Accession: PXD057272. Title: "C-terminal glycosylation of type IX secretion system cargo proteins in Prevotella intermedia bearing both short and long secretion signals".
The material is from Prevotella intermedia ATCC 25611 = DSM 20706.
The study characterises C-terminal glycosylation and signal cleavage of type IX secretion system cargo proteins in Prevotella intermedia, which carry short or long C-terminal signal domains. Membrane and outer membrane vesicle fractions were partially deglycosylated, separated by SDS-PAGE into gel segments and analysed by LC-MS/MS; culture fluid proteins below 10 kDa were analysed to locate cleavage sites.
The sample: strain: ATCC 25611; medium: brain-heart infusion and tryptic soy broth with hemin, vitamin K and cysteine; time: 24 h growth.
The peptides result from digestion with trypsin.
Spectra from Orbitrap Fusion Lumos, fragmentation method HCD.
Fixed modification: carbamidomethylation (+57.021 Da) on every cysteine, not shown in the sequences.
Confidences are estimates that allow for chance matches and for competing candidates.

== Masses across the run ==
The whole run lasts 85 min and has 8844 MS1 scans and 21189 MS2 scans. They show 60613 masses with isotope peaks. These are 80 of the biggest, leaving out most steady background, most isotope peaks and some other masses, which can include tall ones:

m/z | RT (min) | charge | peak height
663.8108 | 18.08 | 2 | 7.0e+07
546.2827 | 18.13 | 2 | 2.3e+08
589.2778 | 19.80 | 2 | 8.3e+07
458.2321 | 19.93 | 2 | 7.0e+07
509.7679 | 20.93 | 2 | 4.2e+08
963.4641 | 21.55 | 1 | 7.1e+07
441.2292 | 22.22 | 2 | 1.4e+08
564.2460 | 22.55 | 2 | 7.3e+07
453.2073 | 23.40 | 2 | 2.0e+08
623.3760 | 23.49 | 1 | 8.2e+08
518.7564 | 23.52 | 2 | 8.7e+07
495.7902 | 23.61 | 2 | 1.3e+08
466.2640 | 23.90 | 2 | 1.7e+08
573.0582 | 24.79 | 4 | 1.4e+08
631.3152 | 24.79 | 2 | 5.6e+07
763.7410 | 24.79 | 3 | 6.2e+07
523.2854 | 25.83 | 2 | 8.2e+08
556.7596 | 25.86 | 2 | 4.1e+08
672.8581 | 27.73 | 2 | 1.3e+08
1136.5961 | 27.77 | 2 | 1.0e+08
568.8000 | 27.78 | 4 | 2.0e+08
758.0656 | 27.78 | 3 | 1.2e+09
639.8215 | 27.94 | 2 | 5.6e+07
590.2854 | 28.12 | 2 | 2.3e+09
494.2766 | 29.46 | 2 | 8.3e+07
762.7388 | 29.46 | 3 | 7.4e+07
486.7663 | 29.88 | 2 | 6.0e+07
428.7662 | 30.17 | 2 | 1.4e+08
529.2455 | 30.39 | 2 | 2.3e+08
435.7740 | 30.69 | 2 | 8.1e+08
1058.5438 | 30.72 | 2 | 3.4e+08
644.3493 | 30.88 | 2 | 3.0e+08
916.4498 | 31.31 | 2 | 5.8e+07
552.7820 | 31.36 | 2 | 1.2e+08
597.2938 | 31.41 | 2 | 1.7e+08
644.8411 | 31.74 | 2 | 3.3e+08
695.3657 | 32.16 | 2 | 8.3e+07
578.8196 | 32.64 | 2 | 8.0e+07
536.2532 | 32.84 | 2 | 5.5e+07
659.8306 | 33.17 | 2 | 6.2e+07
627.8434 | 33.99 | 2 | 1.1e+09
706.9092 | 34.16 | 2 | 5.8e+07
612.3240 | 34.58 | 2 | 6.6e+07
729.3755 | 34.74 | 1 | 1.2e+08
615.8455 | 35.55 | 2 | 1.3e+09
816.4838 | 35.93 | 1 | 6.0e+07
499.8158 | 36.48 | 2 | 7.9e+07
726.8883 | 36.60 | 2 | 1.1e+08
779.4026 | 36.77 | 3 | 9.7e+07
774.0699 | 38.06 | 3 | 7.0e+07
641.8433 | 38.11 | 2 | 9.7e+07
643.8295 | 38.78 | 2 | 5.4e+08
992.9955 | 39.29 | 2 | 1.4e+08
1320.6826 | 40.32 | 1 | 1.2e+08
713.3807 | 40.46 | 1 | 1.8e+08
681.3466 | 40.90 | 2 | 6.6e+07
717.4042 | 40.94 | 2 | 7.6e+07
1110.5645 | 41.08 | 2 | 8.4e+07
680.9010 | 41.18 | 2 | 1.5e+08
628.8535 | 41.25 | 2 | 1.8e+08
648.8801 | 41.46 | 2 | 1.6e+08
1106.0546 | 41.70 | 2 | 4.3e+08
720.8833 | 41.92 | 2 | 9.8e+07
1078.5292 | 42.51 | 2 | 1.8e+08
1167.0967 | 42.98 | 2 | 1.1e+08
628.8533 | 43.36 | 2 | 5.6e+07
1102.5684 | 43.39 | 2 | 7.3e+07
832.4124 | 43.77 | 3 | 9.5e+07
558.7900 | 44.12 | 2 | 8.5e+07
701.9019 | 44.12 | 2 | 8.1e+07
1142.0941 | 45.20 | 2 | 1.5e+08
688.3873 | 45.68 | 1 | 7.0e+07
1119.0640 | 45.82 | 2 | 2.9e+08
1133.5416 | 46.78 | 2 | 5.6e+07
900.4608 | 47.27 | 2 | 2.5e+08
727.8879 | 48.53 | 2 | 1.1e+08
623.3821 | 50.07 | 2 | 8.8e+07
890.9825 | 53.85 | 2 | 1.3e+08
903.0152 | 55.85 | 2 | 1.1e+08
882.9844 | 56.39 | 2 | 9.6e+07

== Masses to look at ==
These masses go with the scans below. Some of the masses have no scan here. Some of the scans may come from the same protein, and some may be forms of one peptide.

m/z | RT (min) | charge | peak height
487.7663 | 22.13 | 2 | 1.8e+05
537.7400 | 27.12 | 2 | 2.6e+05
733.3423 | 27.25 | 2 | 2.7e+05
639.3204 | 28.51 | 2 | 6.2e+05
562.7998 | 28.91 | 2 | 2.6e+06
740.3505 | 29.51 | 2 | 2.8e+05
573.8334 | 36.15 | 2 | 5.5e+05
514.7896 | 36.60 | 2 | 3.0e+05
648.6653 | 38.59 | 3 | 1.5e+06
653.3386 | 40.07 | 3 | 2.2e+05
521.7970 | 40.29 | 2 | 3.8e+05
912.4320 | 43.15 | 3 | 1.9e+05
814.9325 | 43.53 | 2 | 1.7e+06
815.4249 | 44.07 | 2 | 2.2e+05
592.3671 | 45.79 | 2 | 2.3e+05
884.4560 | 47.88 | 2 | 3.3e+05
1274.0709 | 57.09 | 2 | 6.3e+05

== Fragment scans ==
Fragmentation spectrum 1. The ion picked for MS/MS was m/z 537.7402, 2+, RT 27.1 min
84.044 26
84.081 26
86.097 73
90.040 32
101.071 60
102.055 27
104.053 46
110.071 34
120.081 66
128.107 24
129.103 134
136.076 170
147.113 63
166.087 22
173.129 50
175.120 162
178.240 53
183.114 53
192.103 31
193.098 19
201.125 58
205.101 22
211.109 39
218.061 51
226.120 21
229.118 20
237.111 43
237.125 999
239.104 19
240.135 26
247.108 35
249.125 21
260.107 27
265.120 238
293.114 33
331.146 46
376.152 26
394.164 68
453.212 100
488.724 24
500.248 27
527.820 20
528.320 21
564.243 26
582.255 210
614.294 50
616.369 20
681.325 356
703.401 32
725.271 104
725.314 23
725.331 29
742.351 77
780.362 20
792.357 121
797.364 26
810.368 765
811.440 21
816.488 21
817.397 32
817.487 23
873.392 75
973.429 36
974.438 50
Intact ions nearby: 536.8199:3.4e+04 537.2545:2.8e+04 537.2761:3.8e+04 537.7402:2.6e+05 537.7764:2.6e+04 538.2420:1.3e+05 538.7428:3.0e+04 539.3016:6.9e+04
Matched peaks:
* 175.120 = y1
* 453.212 = y3
* 582.255 = y4
* 681.325 = y5
* 810.368 = y6
* 973.429 = y7
* 265.120 = b2
* 394.164 = b3
* 564.243 = y4-H2O
* 792.357 = y6-H2O
* 247.108 = b2-H2O
* 376.152 = b3-H2O
* 237.125 = a2
* 201.125 = internal-EV-CO
* 211.109 = internal-EV-H2O
* 229.118 = internal-EV
* 293.114 = internal-YE
* 84.044 = immonium E-H2O
* 102.055 = immonium E
* 136.076 = immonium Y
Best hit: TYEVEYDR
Reliability: 99%
Protein: Aminopeptidase (CLI71_03185, A0A2A6END9)

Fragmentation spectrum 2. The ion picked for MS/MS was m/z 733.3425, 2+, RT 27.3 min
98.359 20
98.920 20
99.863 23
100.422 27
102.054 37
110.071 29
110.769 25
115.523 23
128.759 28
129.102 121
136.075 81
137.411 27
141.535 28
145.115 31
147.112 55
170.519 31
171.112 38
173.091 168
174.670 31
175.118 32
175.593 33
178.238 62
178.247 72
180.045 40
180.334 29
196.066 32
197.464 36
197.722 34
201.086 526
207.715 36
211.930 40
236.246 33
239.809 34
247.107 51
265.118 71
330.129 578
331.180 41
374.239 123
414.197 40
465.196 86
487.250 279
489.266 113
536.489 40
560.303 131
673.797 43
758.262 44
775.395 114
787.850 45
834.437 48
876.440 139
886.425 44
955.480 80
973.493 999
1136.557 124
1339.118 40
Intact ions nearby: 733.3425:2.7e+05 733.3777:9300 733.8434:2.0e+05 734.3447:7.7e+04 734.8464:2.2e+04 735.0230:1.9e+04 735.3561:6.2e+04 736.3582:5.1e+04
Matched peaks:
* 147.112 = y1
* 374.239 = y4
* 489.266 = y5
* 560.303 = y6
* 775.395 = y8
* 876.440 = y9
* 973.493 = y10
* 487.250 = y10++
* 1136.557 = y11
* 201.086 = b2
* 330.129 = b3
* 129.102 = y1-H2O
* 955.480 = y10-H2O
* 173.091 = a2
* 171.112 = internal-GL
* 414.197 = internal-PTSQ
* 102.054 = immonium E
* 136.075 = immonium Y
Best hit: AEEYPTSQADGGLK
Reliability: 99%
Protein: Putative carbohydrate metabolism domain-containing protein (CTM62_11225, A0A2D3L9T3)

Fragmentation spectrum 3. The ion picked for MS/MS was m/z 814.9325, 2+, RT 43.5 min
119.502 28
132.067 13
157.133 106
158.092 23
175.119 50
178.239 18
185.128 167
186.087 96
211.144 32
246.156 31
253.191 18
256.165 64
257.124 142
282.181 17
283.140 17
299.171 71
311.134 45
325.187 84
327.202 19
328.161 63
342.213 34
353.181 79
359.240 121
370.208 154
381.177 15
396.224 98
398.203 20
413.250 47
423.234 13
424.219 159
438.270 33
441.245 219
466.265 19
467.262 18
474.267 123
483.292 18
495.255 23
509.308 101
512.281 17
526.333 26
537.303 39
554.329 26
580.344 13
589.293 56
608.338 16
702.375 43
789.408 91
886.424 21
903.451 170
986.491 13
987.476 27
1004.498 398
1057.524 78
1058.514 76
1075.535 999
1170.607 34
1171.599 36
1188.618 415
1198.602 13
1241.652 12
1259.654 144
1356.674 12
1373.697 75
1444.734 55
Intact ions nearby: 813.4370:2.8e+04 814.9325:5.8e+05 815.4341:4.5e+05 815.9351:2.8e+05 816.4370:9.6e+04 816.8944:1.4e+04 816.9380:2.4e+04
Matched peaks:
* 175.119 = y1
* 246.156 = y2
* 359.240 = y3
* 474.267 = y4
* 589.293 = y5
* 702.375 = y6
* 789.408 = y7
* 903.451 = y8
* 1004.498 = y9
* 1075.535 = y10
* 1188.618 = y11
* 1259.654 = y12
* 1373.697 = y13
* 1444.734 = y14
* 185.128 = b2
* 256.165 = b3
* 370.208 = b4
* 441.245 = b5
* 554.329 = b6
* 158.092 = y1-NH3
* 342.213 = y3-NH3
* 886.424 = y8-NH3
* 986.491 = y9-H2O
* 987.476 = y9-NH3
* 1057.524 = y10-H2O
* 1058.514 = y10-NH3
* 1170.607 = y11-H2O
* 1171.599 = y11-NH3
* 1241.652 = y12-H2O
* 1356.674 = y13-NH3
* 353.181 = b4-NH3
* 423.234 = b5-H2O
* 424.219 = b5-NH3
* 537.303 = b6-NH3
* 608.338 = b7-NH3
* 157.133 = a2
* 413.250 = a5
* 526.333 = a6
* 186.087 = internal-AN
* 257.124 = internal-ANA
* 299.171 = internal-LAN
Best hit: ALANAIATNSIDDLAR
Reliability: 99%
Protein: Aminopeptidase (CLI71_03185, A0A2A6END9)

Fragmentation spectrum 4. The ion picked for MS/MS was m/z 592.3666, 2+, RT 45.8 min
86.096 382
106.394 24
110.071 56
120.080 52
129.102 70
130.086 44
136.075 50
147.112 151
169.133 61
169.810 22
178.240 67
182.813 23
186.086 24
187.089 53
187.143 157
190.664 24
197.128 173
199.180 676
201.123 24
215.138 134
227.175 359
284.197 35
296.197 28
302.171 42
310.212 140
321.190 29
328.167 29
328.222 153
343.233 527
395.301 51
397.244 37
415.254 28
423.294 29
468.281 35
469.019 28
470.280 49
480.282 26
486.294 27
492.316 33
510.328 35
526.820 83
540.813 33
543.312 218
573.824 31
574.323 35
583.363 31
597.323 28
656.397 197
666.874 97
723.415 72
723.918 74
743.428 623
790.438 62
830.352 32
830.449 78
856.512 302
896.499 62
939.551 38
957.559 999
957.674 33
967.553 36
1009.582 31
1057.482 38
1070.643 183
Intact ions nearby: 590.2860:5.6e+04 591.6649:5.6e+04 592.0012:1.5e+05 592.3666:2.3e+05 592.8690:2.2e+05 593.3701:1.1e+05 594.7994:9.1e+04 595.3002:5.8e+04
Matched peaks:
* 147.112 = y1
* 343.233 = y3
* 486.294 = y4
* 543.312 = y5
* 656.397 = y6
* 743.428 = y7
* 856.512 = y8
* 957.559 = y9
* 1070.643 = y10
* 227.175 = b2
* 328.222 = b3
* 129.102 = y1-H2O
* 130.086 = y1-NH3
* 468.281 = y4-H2O
* 939.551 = y9-H2O
* 470.280 = y9-H2O++
* 526.820 = y10-H2O++
* 310.212 = b3-H2O
* 423.294 = b4-H2O
* 510.328 = b5-H2O
* 199.180 = a2
* 583.363 = prec-H2O++
* 169.133 = internal-PV-CO
* 187.143 = internal-LT-CO
* 197.128 = internal-PV
* 201.123 = internal-LS
* 215.138 = internal-LT
* 302.171 = internal-TLS
* 415.254 = internal-LTLS
* 86.096 = immonium L/I
Best hit: ILTLSLGE[+14.0157]PVK
Reliability: 90%
Protein: Aminopeptidase (CLI71_03185, A0A2A6END9)

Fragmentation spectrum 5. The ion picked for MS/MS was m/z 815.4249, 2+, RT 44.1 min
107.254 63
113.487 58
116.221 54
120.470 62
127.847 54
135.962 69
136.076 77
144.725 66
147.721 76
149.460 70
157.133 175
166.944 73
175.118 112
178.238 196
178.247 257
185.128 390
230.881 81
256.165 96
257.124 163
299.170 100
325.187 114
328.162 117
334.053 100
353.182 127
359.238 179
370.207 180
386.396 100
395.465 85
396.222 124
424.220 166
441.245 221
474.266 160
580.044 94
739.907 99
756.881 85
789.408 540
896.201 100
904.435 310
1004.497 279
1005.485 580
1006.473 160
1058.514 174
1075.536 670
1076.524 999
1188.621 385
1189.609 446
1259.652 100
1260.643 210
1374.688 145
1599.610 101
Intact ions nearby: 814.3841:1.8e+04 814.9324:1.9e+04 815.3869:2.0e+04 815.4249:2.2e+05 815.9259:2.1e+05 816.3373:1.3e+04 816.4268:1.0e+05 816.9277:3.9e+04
Against scan 3, the neutral mass is about 0.98 Da heavier. The peaks in common include scan 3's b2, b3, b4, b5, y1, y3, y4 and y7. Moved by the same mass: scan 3's y8 to 904.435, y9 to 1005.485, y10 to 1076.524, y11 to 1189.609, y12 to 1260.643.
Matched peaks:
* 175.118 = y1
* 359.238 = y3
* 474.266 = y4
* 789.408 = y7
* 904.435 = y8
* 1005.485 = y9
* 1076.524 = y10
* 1189.609 = y11
* 1260.643 = y12
* 1374.688 = y13
* 185.128 = b2
* 256.165 = b3
* 370.207 = b4
* 441.245 = b5
* 1058.514 = y10-H2O
* 353.182 = b4-NH3
* 424.220 = b5-NH3
* 157.133 = a2
* 257.124 = internal-ANA
* 299.170 = internal-LAN
Best hit: ALANAIATN[+0.9840]SIDDLAR
Reliability: 99%
Protein: Aminopeptidase (CLI71_03185, A0A2A6END9)

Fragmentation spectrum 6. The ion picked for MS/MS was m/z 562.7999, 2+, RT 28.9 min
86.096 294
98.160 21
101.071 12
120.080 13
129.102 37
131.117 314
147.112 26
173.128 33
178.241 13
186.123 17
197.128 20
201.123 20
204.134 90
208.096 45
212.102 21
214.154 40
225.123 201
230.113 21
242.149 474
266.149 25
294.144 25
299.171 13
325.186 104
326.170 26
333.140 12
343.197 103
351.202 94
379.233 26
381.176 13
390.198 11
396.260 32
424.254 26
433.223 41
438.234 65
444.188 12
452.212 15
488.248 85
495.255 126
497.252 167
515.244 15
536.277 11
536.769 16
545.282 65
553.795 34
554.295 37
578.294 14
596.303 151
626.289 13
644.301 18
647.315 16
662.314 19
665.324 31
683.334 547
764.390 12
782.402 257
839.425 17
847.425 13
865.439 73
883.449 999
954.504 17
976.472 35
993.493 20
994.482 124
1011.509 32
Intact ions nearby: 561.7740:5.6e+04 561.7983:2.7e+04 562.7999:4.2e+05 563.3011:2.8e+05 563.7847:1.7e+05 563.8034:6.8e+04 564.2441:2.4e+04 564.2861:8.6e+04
Matched peaks:
* 147.112 = y1
* 204.134 = y2
* 351.202 = y3
* 438.234 = y4
* 495.255 = y5
* 596.303 = y6
* 683.334 = y7
* 782.402 = y8
* 883.449 = y9
* 1011.509 = y10
* 242.149 = b2
* 343.197 = b3
* 129.102 = y1-H2O
* 186.123 = y2-H2O
* 578.294 = y6-H2O
* 665.324 = y7-H2O
* 764.390 = y8-H2O
* 865.439 = y9-H2O
* 433.223 = y9-H2O++
* 993.493 = y10-H2O
* 994.482 = y10-NH3
* 497.252 = y10-H2O++
* 225.123 = b2-NH3
* 325.186 = b3-H2O
* 326.170 = b3-NH3
* 424.254 = b4-H2O
* 214.154 = a2
* 553.795 = prec-H2O++
* 173.128 = internal-TV-CO
* 201.123 = internal-TV
* 212.102 = internal-QT-H2O
* 230.113 = internal-QT
* 333.140 = internal-STGS
* 86.096 = immonium L/I
* 101.071 = immonium Q
* 120.080 = immonium F
* 554.295 = prec-H2O++ isotope
Best hit: LQTVSTGSFGK
Reliability: 99%
Protein: Putative carbohydrate metabolism domain-containing protein (CTM62_11225, A0A2D3L9T3)

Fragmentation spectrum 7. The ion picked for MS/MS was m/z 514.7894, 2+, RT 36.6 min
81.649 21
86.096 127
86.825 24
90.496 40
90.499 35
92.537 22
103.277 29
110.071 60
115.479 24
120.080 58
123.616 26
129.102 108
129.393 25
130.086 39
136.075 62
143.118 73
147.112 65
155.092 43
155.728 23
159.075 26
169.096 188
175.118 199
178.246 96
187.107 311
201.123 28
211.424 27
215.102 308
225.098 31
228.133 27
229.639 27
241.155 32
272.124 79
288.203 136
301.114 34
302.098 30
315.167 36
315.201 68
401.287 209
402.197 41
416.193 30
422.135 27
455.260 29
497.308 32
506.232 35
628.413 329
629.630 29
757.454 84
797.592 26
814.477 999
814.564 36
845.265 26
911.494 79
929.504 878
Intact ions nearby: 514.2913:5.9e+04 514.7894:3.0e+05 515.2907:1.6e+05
Matched peaks:
* 175.118 = y1
* 288.203 = y2
* 401.287 = y3
* 628.413 = y5
* 757.454 = y6
* 814.477 = y7
* 929.504 = y8
* 215.102 = b2
* 272.124 = b3
* 911.494 = y8-H2O
* 187.107 = a2
* 228.133 = internal-NL
* 301.114 = internal-GEN
* 302.098 = internal-DGE
* 86.096 = immonium L/I
Best hit: VDGENLLIR
Reliability: 99%
Protein: Putative carbohydrate metabolism domain-containing protein (CTM62_11225, A0A2D3L9T3)

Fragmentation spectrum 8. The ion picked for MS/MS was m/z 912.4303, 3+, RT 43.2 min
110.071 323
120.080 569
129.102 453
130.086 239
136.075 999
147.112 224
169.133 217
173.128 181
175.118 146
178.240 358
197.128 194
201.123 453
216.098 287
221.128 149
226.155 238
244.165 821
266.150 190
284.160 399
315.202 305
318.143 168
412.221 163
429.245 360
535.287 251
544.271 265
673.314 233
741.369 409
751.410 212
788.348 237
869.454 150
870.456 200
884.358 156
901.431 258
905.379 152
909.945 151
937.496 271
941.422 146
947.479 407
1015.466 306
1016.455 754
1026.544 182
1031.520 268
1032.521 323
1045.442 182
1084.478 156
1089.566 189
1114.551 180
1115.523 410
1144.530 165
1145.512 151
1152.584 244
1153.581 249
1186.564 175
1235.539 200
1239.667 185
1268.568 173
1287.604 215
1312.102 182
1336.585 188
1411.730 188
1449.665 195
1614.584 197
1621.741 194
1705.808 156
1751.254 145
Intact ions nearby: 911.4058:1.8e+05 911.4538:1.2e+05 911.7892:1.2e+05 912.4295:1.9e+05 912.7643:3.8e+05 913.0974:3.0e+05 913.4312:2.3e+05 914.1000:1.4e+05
Matched peaks:
* 147.112 = y1
* 244.165 = y2
* 429.245 = y4
* 1015.466 = y9
* 201.123 = b2
* 1235.539 = b12
* 1336.585 = b13
* 1449.665 = b14
* 1621.741 = b16
* 129.102 = y1-H2O
* 130.086 = y1-NH3
* 226.155 = y2-H2O
* 412.221 = y4-NH3
* 284.160 = b3-H2O
* 1145.512 = b22-NH3++
* 173.128 = a2
* 110.071 = immonium H
* 120.080 = immonium F
Best hit: ISTFDSGSTHAMTLTAVDLDENGQPK
Reliability: 90%
Protein: Aminopeptidase (CLI71_03185, A0A2A6END9)

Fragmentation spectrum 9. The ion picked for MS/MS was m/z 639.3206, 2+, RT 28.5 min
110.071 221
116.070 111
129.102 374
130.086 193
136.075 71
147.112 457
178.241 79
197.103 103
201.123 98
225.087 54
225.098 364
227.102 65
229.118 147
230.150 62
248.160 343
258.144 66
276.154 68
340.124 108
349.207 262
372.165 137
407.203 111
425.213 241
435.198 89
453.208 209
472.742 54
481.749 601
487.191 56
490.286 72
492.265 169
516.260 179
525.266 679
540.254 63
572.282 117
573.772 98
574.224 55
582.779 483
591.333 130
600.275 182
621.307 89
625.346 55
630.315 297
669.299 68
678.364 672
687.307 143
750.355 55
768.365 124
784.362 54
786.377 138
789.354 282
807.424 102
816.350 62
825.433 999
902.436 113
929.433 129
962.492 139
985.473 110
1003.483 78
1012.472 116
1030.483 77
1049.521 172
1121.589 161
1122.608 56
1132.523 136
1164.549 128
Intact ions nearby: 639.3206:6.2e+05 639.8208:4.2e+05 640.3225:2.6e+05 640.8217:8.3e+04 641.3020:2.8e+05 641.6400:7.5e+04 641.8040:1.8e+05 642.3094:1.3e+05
Matched peaks:
* 147.112 = y1
* 248.160 = y2
* 349.207 = y3
* 492.265 = y4
* 591.333 = y5
* 678.364 = y6
* 825.433 = y7
* 962.492 = y8
* 481.749 = y8++
* 1049.521 = y9
* 525.266 = y9++
* 1164.549 = y10
* 582.779 = y10++
* 229.118 = b2
* 453.208 = b4
* 600.275 = b5
* 687.307 = b6
* 786.377 = b7
* 929.433 = b8
* 1030.483 = b9
* 129.102 = y1-H2O
* 130.086 = y1-NH3
* 230.150 = y2-H2O
* 807.424 = y7-H2O
* 472.742 = y8-H2O++
* 516.260 = y9-H2O++
* 573.772 = y10-H2O++
* 435.198 = b4-H2O
* 669.299 = b6-H2O
* 768.365 = b7-H2O
* 1012.472 = b9-H2O
* 201.123 = a2
* 425.213 = a4
* 572.282 = a5
* 630.315 = prec-H2O++
* 197.103 = internal-SH-CO
* 225.098 = internal-SH
* 340.124 = internal-DSH
* 372.165 = internal-SHF
* 487.191 = internal-DSHF
* 110.071 = immonium H
Best hit: IDSHFSVE[+14.0157]TTK
Reliability: 90%
Protein: Aminopeptidase (CLI71_03185, A0A2A6END9)

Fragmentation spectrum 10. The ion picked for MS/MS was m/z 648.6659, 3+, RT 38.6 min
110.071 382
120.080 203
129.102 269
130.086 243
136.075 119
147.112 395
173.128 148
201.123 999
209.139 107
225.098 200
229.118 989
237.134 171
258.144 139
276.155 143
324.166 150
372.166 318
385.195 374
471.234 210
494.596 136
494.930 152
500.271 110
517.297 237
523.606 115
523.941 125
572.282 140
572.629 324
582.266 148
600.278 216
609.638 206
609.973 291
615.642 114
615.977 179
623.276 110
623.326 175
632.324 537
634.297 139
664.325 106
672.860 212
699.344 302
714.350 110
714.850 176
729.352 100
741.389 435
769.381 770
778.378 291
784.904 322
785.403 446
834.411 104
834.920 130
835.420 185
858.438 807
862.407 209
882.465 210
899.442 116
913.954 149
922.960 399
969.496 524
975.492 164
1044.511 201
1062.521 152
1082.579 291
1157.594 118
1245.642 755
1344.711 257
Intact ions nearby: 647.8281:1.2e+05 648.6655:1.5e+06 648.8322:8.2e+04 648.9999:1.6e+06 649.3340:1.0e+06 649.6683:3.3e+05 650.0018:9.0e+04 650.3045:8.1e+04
Matched peaks:
* 147.112 = y1
* 276.155 = y2
* 517.297 = y4
* 632.324 = y5
* 769.381 = y6
* 385.195 = y6++
* 882.465 = y7
* 969.496 = y8
* 1082.579 = y9
* 1245.642 = y10
* 623.326 = y10++
* 1344.711 = y11
* 672.860 = y11++
* 741.389 = y12++
* 784.904 = y13++
* 523.606 = y13+++
* 858.438 = y14++
* 572.629 = y14+++
* 922.960 = y15++
* 615.642 = y15+++
* 229.118 = b2
* 600.278 = b5
* 699.344 = b6
* 862.407 = b7
* 975.492 = b8
* 1062.521 = b9
* 714.350 = b12++
* 778.378 = b13++
* 834.920 = b14++
* 899.442 = b15++
* 129.102 = y1-H2O
* 130.086 = y1-NH3
* 258.144 = y2-H2O
* 500.271 = y4-NH3
* 913.954 = y15-H2O++
* 582.266 = b5-H2O
* 1044.511 = b9-H2O
* 1157.594 = b10-H2O
* 201.123 = a2
* 572.282 = a5
* 834.411 = a7
* 209.139 = internal-HV-CO
* 225.098 = internal-SH
* 237.134 = internal-HV
* 324.166 = internal-SHV
* 372.166 = internal-FSH
* 471.234 = internal-FSHV
* 110.071 = immonium H
* 120.080 = immonium F
* 136.075 = immonium Y
* 523.941 = y13+++ isotope
* 615.977 = y15+++ isotope
* 714.850 = b12++ isotope
* 785.403 = y13++ isotope
* 835.420 = b14++ isotope
Best hit: VEFSHVYLSLHDQLEK
Reliability: 99%
Protein: Aminopeptidase (CLI71_03185, A0A2A6END9)

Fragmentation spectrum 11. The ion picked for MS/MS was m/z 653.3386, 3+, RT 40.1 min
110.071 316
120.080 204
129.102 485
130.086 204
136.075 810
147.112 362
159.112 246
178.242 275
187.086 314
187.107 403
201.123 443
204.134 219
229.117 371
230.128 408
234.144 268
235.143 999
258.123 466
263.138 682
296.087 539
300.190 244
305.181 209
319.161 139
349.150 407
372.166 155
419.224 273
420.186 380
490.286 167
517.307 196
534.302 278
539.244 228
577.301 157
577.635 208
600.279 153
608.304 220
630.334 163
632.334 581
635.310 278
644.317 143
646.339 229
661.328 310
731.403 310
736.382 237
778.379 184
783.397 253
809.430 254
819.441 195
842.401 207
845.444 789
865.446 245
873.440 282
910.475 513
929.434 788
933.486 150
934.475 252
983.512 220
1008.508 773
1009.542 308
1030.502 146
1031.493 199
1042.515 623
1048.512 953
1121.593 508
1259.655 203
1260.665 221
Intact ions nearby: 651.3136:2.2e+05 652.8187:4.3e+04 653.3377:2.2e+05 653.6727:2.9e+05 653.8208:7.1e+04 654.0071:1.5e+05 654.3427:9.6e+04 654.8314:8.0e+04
Matched peaks: no assignments
Best hit: unknown

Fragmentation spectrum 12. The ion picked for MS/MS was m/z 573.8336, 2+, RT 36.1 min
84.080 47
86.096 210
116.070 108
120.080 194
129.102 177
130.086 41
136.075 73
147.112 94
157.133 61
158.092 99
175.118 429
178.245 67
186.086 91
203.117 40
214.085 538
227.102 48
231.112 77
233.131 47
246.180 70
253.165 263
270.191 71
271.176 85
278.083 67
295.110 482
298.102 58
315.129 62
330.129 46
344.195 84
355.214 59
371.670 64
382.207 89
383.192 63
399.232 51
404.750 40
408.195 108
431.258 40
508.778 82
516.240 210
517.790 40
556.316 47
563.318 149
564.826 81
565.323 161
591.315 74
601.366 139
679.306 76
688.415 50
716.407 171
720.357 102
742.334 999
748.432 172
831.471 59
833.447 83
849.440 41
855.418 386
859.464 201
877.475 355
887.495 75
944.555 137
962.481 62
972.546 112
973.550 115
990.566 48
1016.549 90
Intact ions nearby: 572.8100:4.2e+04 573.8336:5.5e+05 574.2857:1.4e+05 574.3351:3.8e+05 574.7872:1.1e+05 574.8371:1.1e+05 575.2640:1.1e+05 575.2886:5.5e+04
Matched peaks:
* 175.118 = y1
* 431.258 = y3
* 601.366 = y5
* 748.432 = y6
* 877.475 = y7
* 270.191 = b2
* 399.232 = b3
* 716.407 = b6
* 859.464 = b7
* 972.546 = b8
* 158.092 = y1-NH3
* 271.176 = y2-NH3
* 1016.549 = y8-NH3
* 508.778 = y8-NH3++
* 253.165 = b2-NH3
* 382.207 = b3-NH3
* 688.415 = a6
* 831.471 = a7
* 944.555 = a8
* 564.826 = prec-H2O++
* 565.323 = prec-NH3++
* 86.096 = immonium L/I
* 120.080 = immonium F
* 973.550 = b8 isotope
Best hit: LREFGLE[+14.0157]LR
Reliability: 90%
Protein: Aminopeptidase (CLI71_03185, A0A2A6END9)

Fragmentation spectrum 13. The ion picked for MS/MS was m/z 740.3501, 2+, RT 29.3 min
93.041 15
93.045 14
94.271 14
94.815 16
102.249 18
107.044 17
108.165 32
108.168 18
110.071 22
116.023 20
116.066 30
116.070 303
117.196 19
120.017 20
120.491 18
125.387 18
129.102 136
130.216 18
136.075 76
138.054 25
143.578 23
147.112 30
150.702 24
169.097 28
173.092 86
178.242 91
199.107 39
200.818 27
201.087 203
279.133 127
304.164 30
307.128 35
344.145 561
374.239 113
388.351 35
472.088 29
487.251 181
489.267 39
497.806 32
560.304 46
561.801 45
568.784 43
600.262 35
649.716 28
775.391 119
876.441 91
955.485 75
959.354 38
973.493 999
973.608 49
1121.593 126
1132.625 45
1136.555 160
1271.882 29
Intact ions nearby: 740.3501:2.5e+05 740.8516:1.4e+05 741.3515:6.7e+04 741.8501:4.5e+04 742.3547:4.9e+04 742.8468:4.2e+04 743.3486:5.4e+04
Matched peaks: no assignments
Best hit: not identified

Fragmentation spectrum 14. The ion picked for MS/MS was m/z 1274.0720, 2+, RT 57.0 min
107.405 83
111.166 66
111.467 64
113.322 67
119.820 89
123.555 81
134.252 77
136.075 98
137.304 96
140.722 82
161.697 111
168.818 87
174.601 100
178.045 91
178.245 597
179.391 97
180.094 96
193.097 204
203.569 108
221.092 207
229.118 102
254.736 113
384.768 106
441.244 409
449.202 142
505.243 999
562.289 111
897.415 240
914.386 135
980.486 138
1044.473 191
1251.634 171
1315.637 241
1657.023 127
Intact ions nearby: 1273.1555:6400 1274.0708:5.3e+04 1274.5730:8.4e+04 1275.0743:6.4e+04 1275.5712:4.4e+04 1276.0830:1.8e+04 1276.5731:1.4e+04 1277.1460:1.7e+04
Matched peaks:
* 505.243 = y4
* 897.415 = y8
* 1044.473 = y9
* 1315.637 = y12
* 221.092 = b2
* 449.202 = b4
* 562.289 = b5
* 441.244 = y4-CH4SO
* 980.486 = y9-CH4SO
* 1251.634 = y12-CH4SO
* 193.097 = a2
* 229.118 = internal-LD
* 136.075 = immonium Y
Best hit: GYLDLDNYDYGTLFGTSFPM[+15.9949]NK
Reliability: 90%
Protein: Aminopeptidase (CLI71_03185, A0A2A6END9)

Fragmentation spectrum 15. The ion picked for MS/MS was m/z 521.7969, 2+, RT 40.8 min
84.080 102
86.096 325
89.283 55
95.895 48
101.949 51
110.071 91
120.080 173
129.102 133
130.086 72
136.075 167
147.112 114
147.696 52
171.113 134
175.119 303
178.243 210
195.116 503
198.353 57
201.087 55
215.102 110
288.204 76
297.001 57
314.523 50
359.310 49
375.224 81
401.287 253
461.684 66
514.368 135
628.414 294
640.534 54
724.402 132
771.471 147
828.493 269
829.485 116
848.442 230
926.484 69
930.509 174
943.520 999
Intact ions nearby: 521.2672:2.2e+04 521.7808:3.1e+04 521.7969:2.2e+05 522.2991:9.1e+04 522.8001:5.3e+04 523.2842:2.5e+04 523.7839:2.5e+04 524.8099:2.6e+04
Against scan 7, the neutral mass is about 14.02 Da heavier. Recurring here: scan 7's b2, y1, y2, y3 and y5. Shifted by that mass: scan 7's y6 to 771.471, y7 to 828.493, y8 to 943.520.
Matched peaks:
* 175.119 = y1
* 288.204 = y2
* 401.287 = y3
* 514.368 = y4
* 628.414 = y5
* 771.471 = y6
* 828.493 = y7
* 943.520 = y8
* 215.102 = b2
* 926.484 = y8-NH3
* 201.087 = internal-GE[+14.0157]
* 86.096 = immonium L/I
Best hit: VDGE[+14.0157]NLLIR
Reliability: 90%
Protein: Putative carbohydrate metabolism domain-containing protein (CTM62_11225, A0A2D3L9T3)

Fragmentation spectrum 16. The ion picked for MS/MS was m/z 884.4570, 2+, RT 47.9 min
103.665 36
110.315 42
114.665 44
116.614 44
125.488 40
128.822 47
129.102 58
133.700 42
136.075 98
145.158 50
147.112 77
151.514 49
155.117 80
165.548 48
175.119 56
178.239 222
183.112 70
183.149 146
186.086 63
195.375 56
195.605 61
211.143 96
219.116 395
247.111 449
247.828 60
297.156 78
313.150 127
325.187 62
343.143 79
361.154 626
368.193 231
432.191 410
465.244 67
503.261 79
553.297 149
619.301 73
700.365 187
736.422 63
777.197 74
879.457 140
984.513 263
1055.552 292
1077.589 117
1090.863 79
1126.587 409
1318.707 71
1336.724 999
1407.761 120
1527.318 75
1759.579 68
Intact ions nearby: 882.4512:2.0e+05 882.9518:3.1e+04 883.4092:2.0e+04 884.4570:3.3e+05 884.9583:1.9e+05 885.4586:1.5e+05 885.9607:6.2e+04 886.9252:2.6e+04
Matched peaks:
* 147.112 = y1
* 553.297 = y5
* 700.365 = y6
* 984.513 = y9
* 1055.552 = y10
* 1126.587 = y11
* 1336.724 = y13
* 1407.761 = y14
* 247.111 = b2
* 361.154 = b3
* 432.191 = b4
* 129.102 = y1-H2O
* 1318.707 = y13-H2O
* 183.112 = b2-CH4SO
* 297.156 = b3-CH4SO
* 343.143 = b3-H2O
* 368.193 = b4-CH4SO
* 465.244 = b5-CH4SO
* 219.116 = a2
* 183.149 = internal-PI-CO
* 186.086 = internal-NA
* 211.143 = internal-PI
Best hit: M[+15.9949]VNAPIAAGNLFTGTFK
Reliability: 99%
Protein: Putative carbohydrate metabolism domain-containing protein (CTM62_11225, A0A2D3L9T3)

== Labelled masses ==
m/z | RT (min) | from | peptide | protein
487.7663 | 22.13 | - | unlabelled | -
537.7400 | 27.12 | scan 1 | TYEVEYDR | Aminopeptidase (A0A2A6END9)
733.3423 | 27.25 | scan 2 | AEEYPTSQADGGLK | Putative carbohydrate metabolism domain-containing protein (A0A2D3L9T3)
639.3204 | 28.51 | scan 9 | IDSHFSVE[+14.0157]TTK | Aminopeptidase (A0A2A6END9)
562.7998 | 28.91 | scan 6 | LQTVSTGSFGK | Putative carbohydrate metabolism domain-containing protein (A0A2D3L9T3)
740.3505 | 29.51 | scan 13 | unlabelled | -
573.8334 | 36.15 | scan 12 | LREFGLE[+14.0157]LR | Aminopeptidase (A0A2A6END9)
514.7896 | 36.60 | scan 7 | VDGENLLIR | Putative carbohydrate metabolism domain-containing protein (A0A2D3L9T3)
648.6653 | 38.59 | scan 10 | VEFSHVYLSLHDQLEK | Aminopeptidase (A0A2A6END9)
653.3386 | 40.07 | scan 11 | unlabelled | -
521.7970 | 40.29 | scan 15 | VDGE[+14.0157]NLLIR | Putative carbohydrate metabolism domain-containing protein (A0A2D3L9T3)
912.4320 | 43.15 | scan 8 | ISTFDSGSTHAMTLTAVDLDENGQPK | Aminopeptidase (A0A2A6END9)
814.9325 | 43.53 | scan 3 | ALANAIATNSIDDLAR | Aminopeptidase (A0A2A6END9)
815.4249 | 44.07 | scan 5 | ALANAIATN[+0.9840]SIDDLAR | Aminopeptidase (A0A2A6END9)
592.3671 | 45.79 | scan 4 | ILTLSLGE[+14.0157]PVK | Aminopeptidase (A0A2A6END9)
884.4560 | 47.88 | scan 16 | M[+15.9949]VNAPIAAGNLFTGTFK | Putative carbohydrate metabolism domain-containing protein (A0A2D3L9T3)
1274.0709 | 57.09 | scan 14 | GYLDLDNYDYGTLFGTSFPM[+15.9949]NK | Aminopeptidase (A0A2A6END9)

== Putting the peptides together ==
- Scans 1, 3, 4, 5, 8, 9, 10, 12 and 14: 8 peptides of Aminopeptidase (CLI71_03185, A0A2A6END9). These scans cover residues 46-61, 69-79, 114-129, 202-210, 236-246, 298-305, 352-373 and 377-402 of its 467 residues.
- Scans 2, 6, 7, 15 and 16: 4 peptides of Putative carbohydrate metabolism domain-containing protein (CTM62_11225, A0A2D3L9T3). These scans cover residues 40-48, 178-191 and 197-224 of its 374 residues.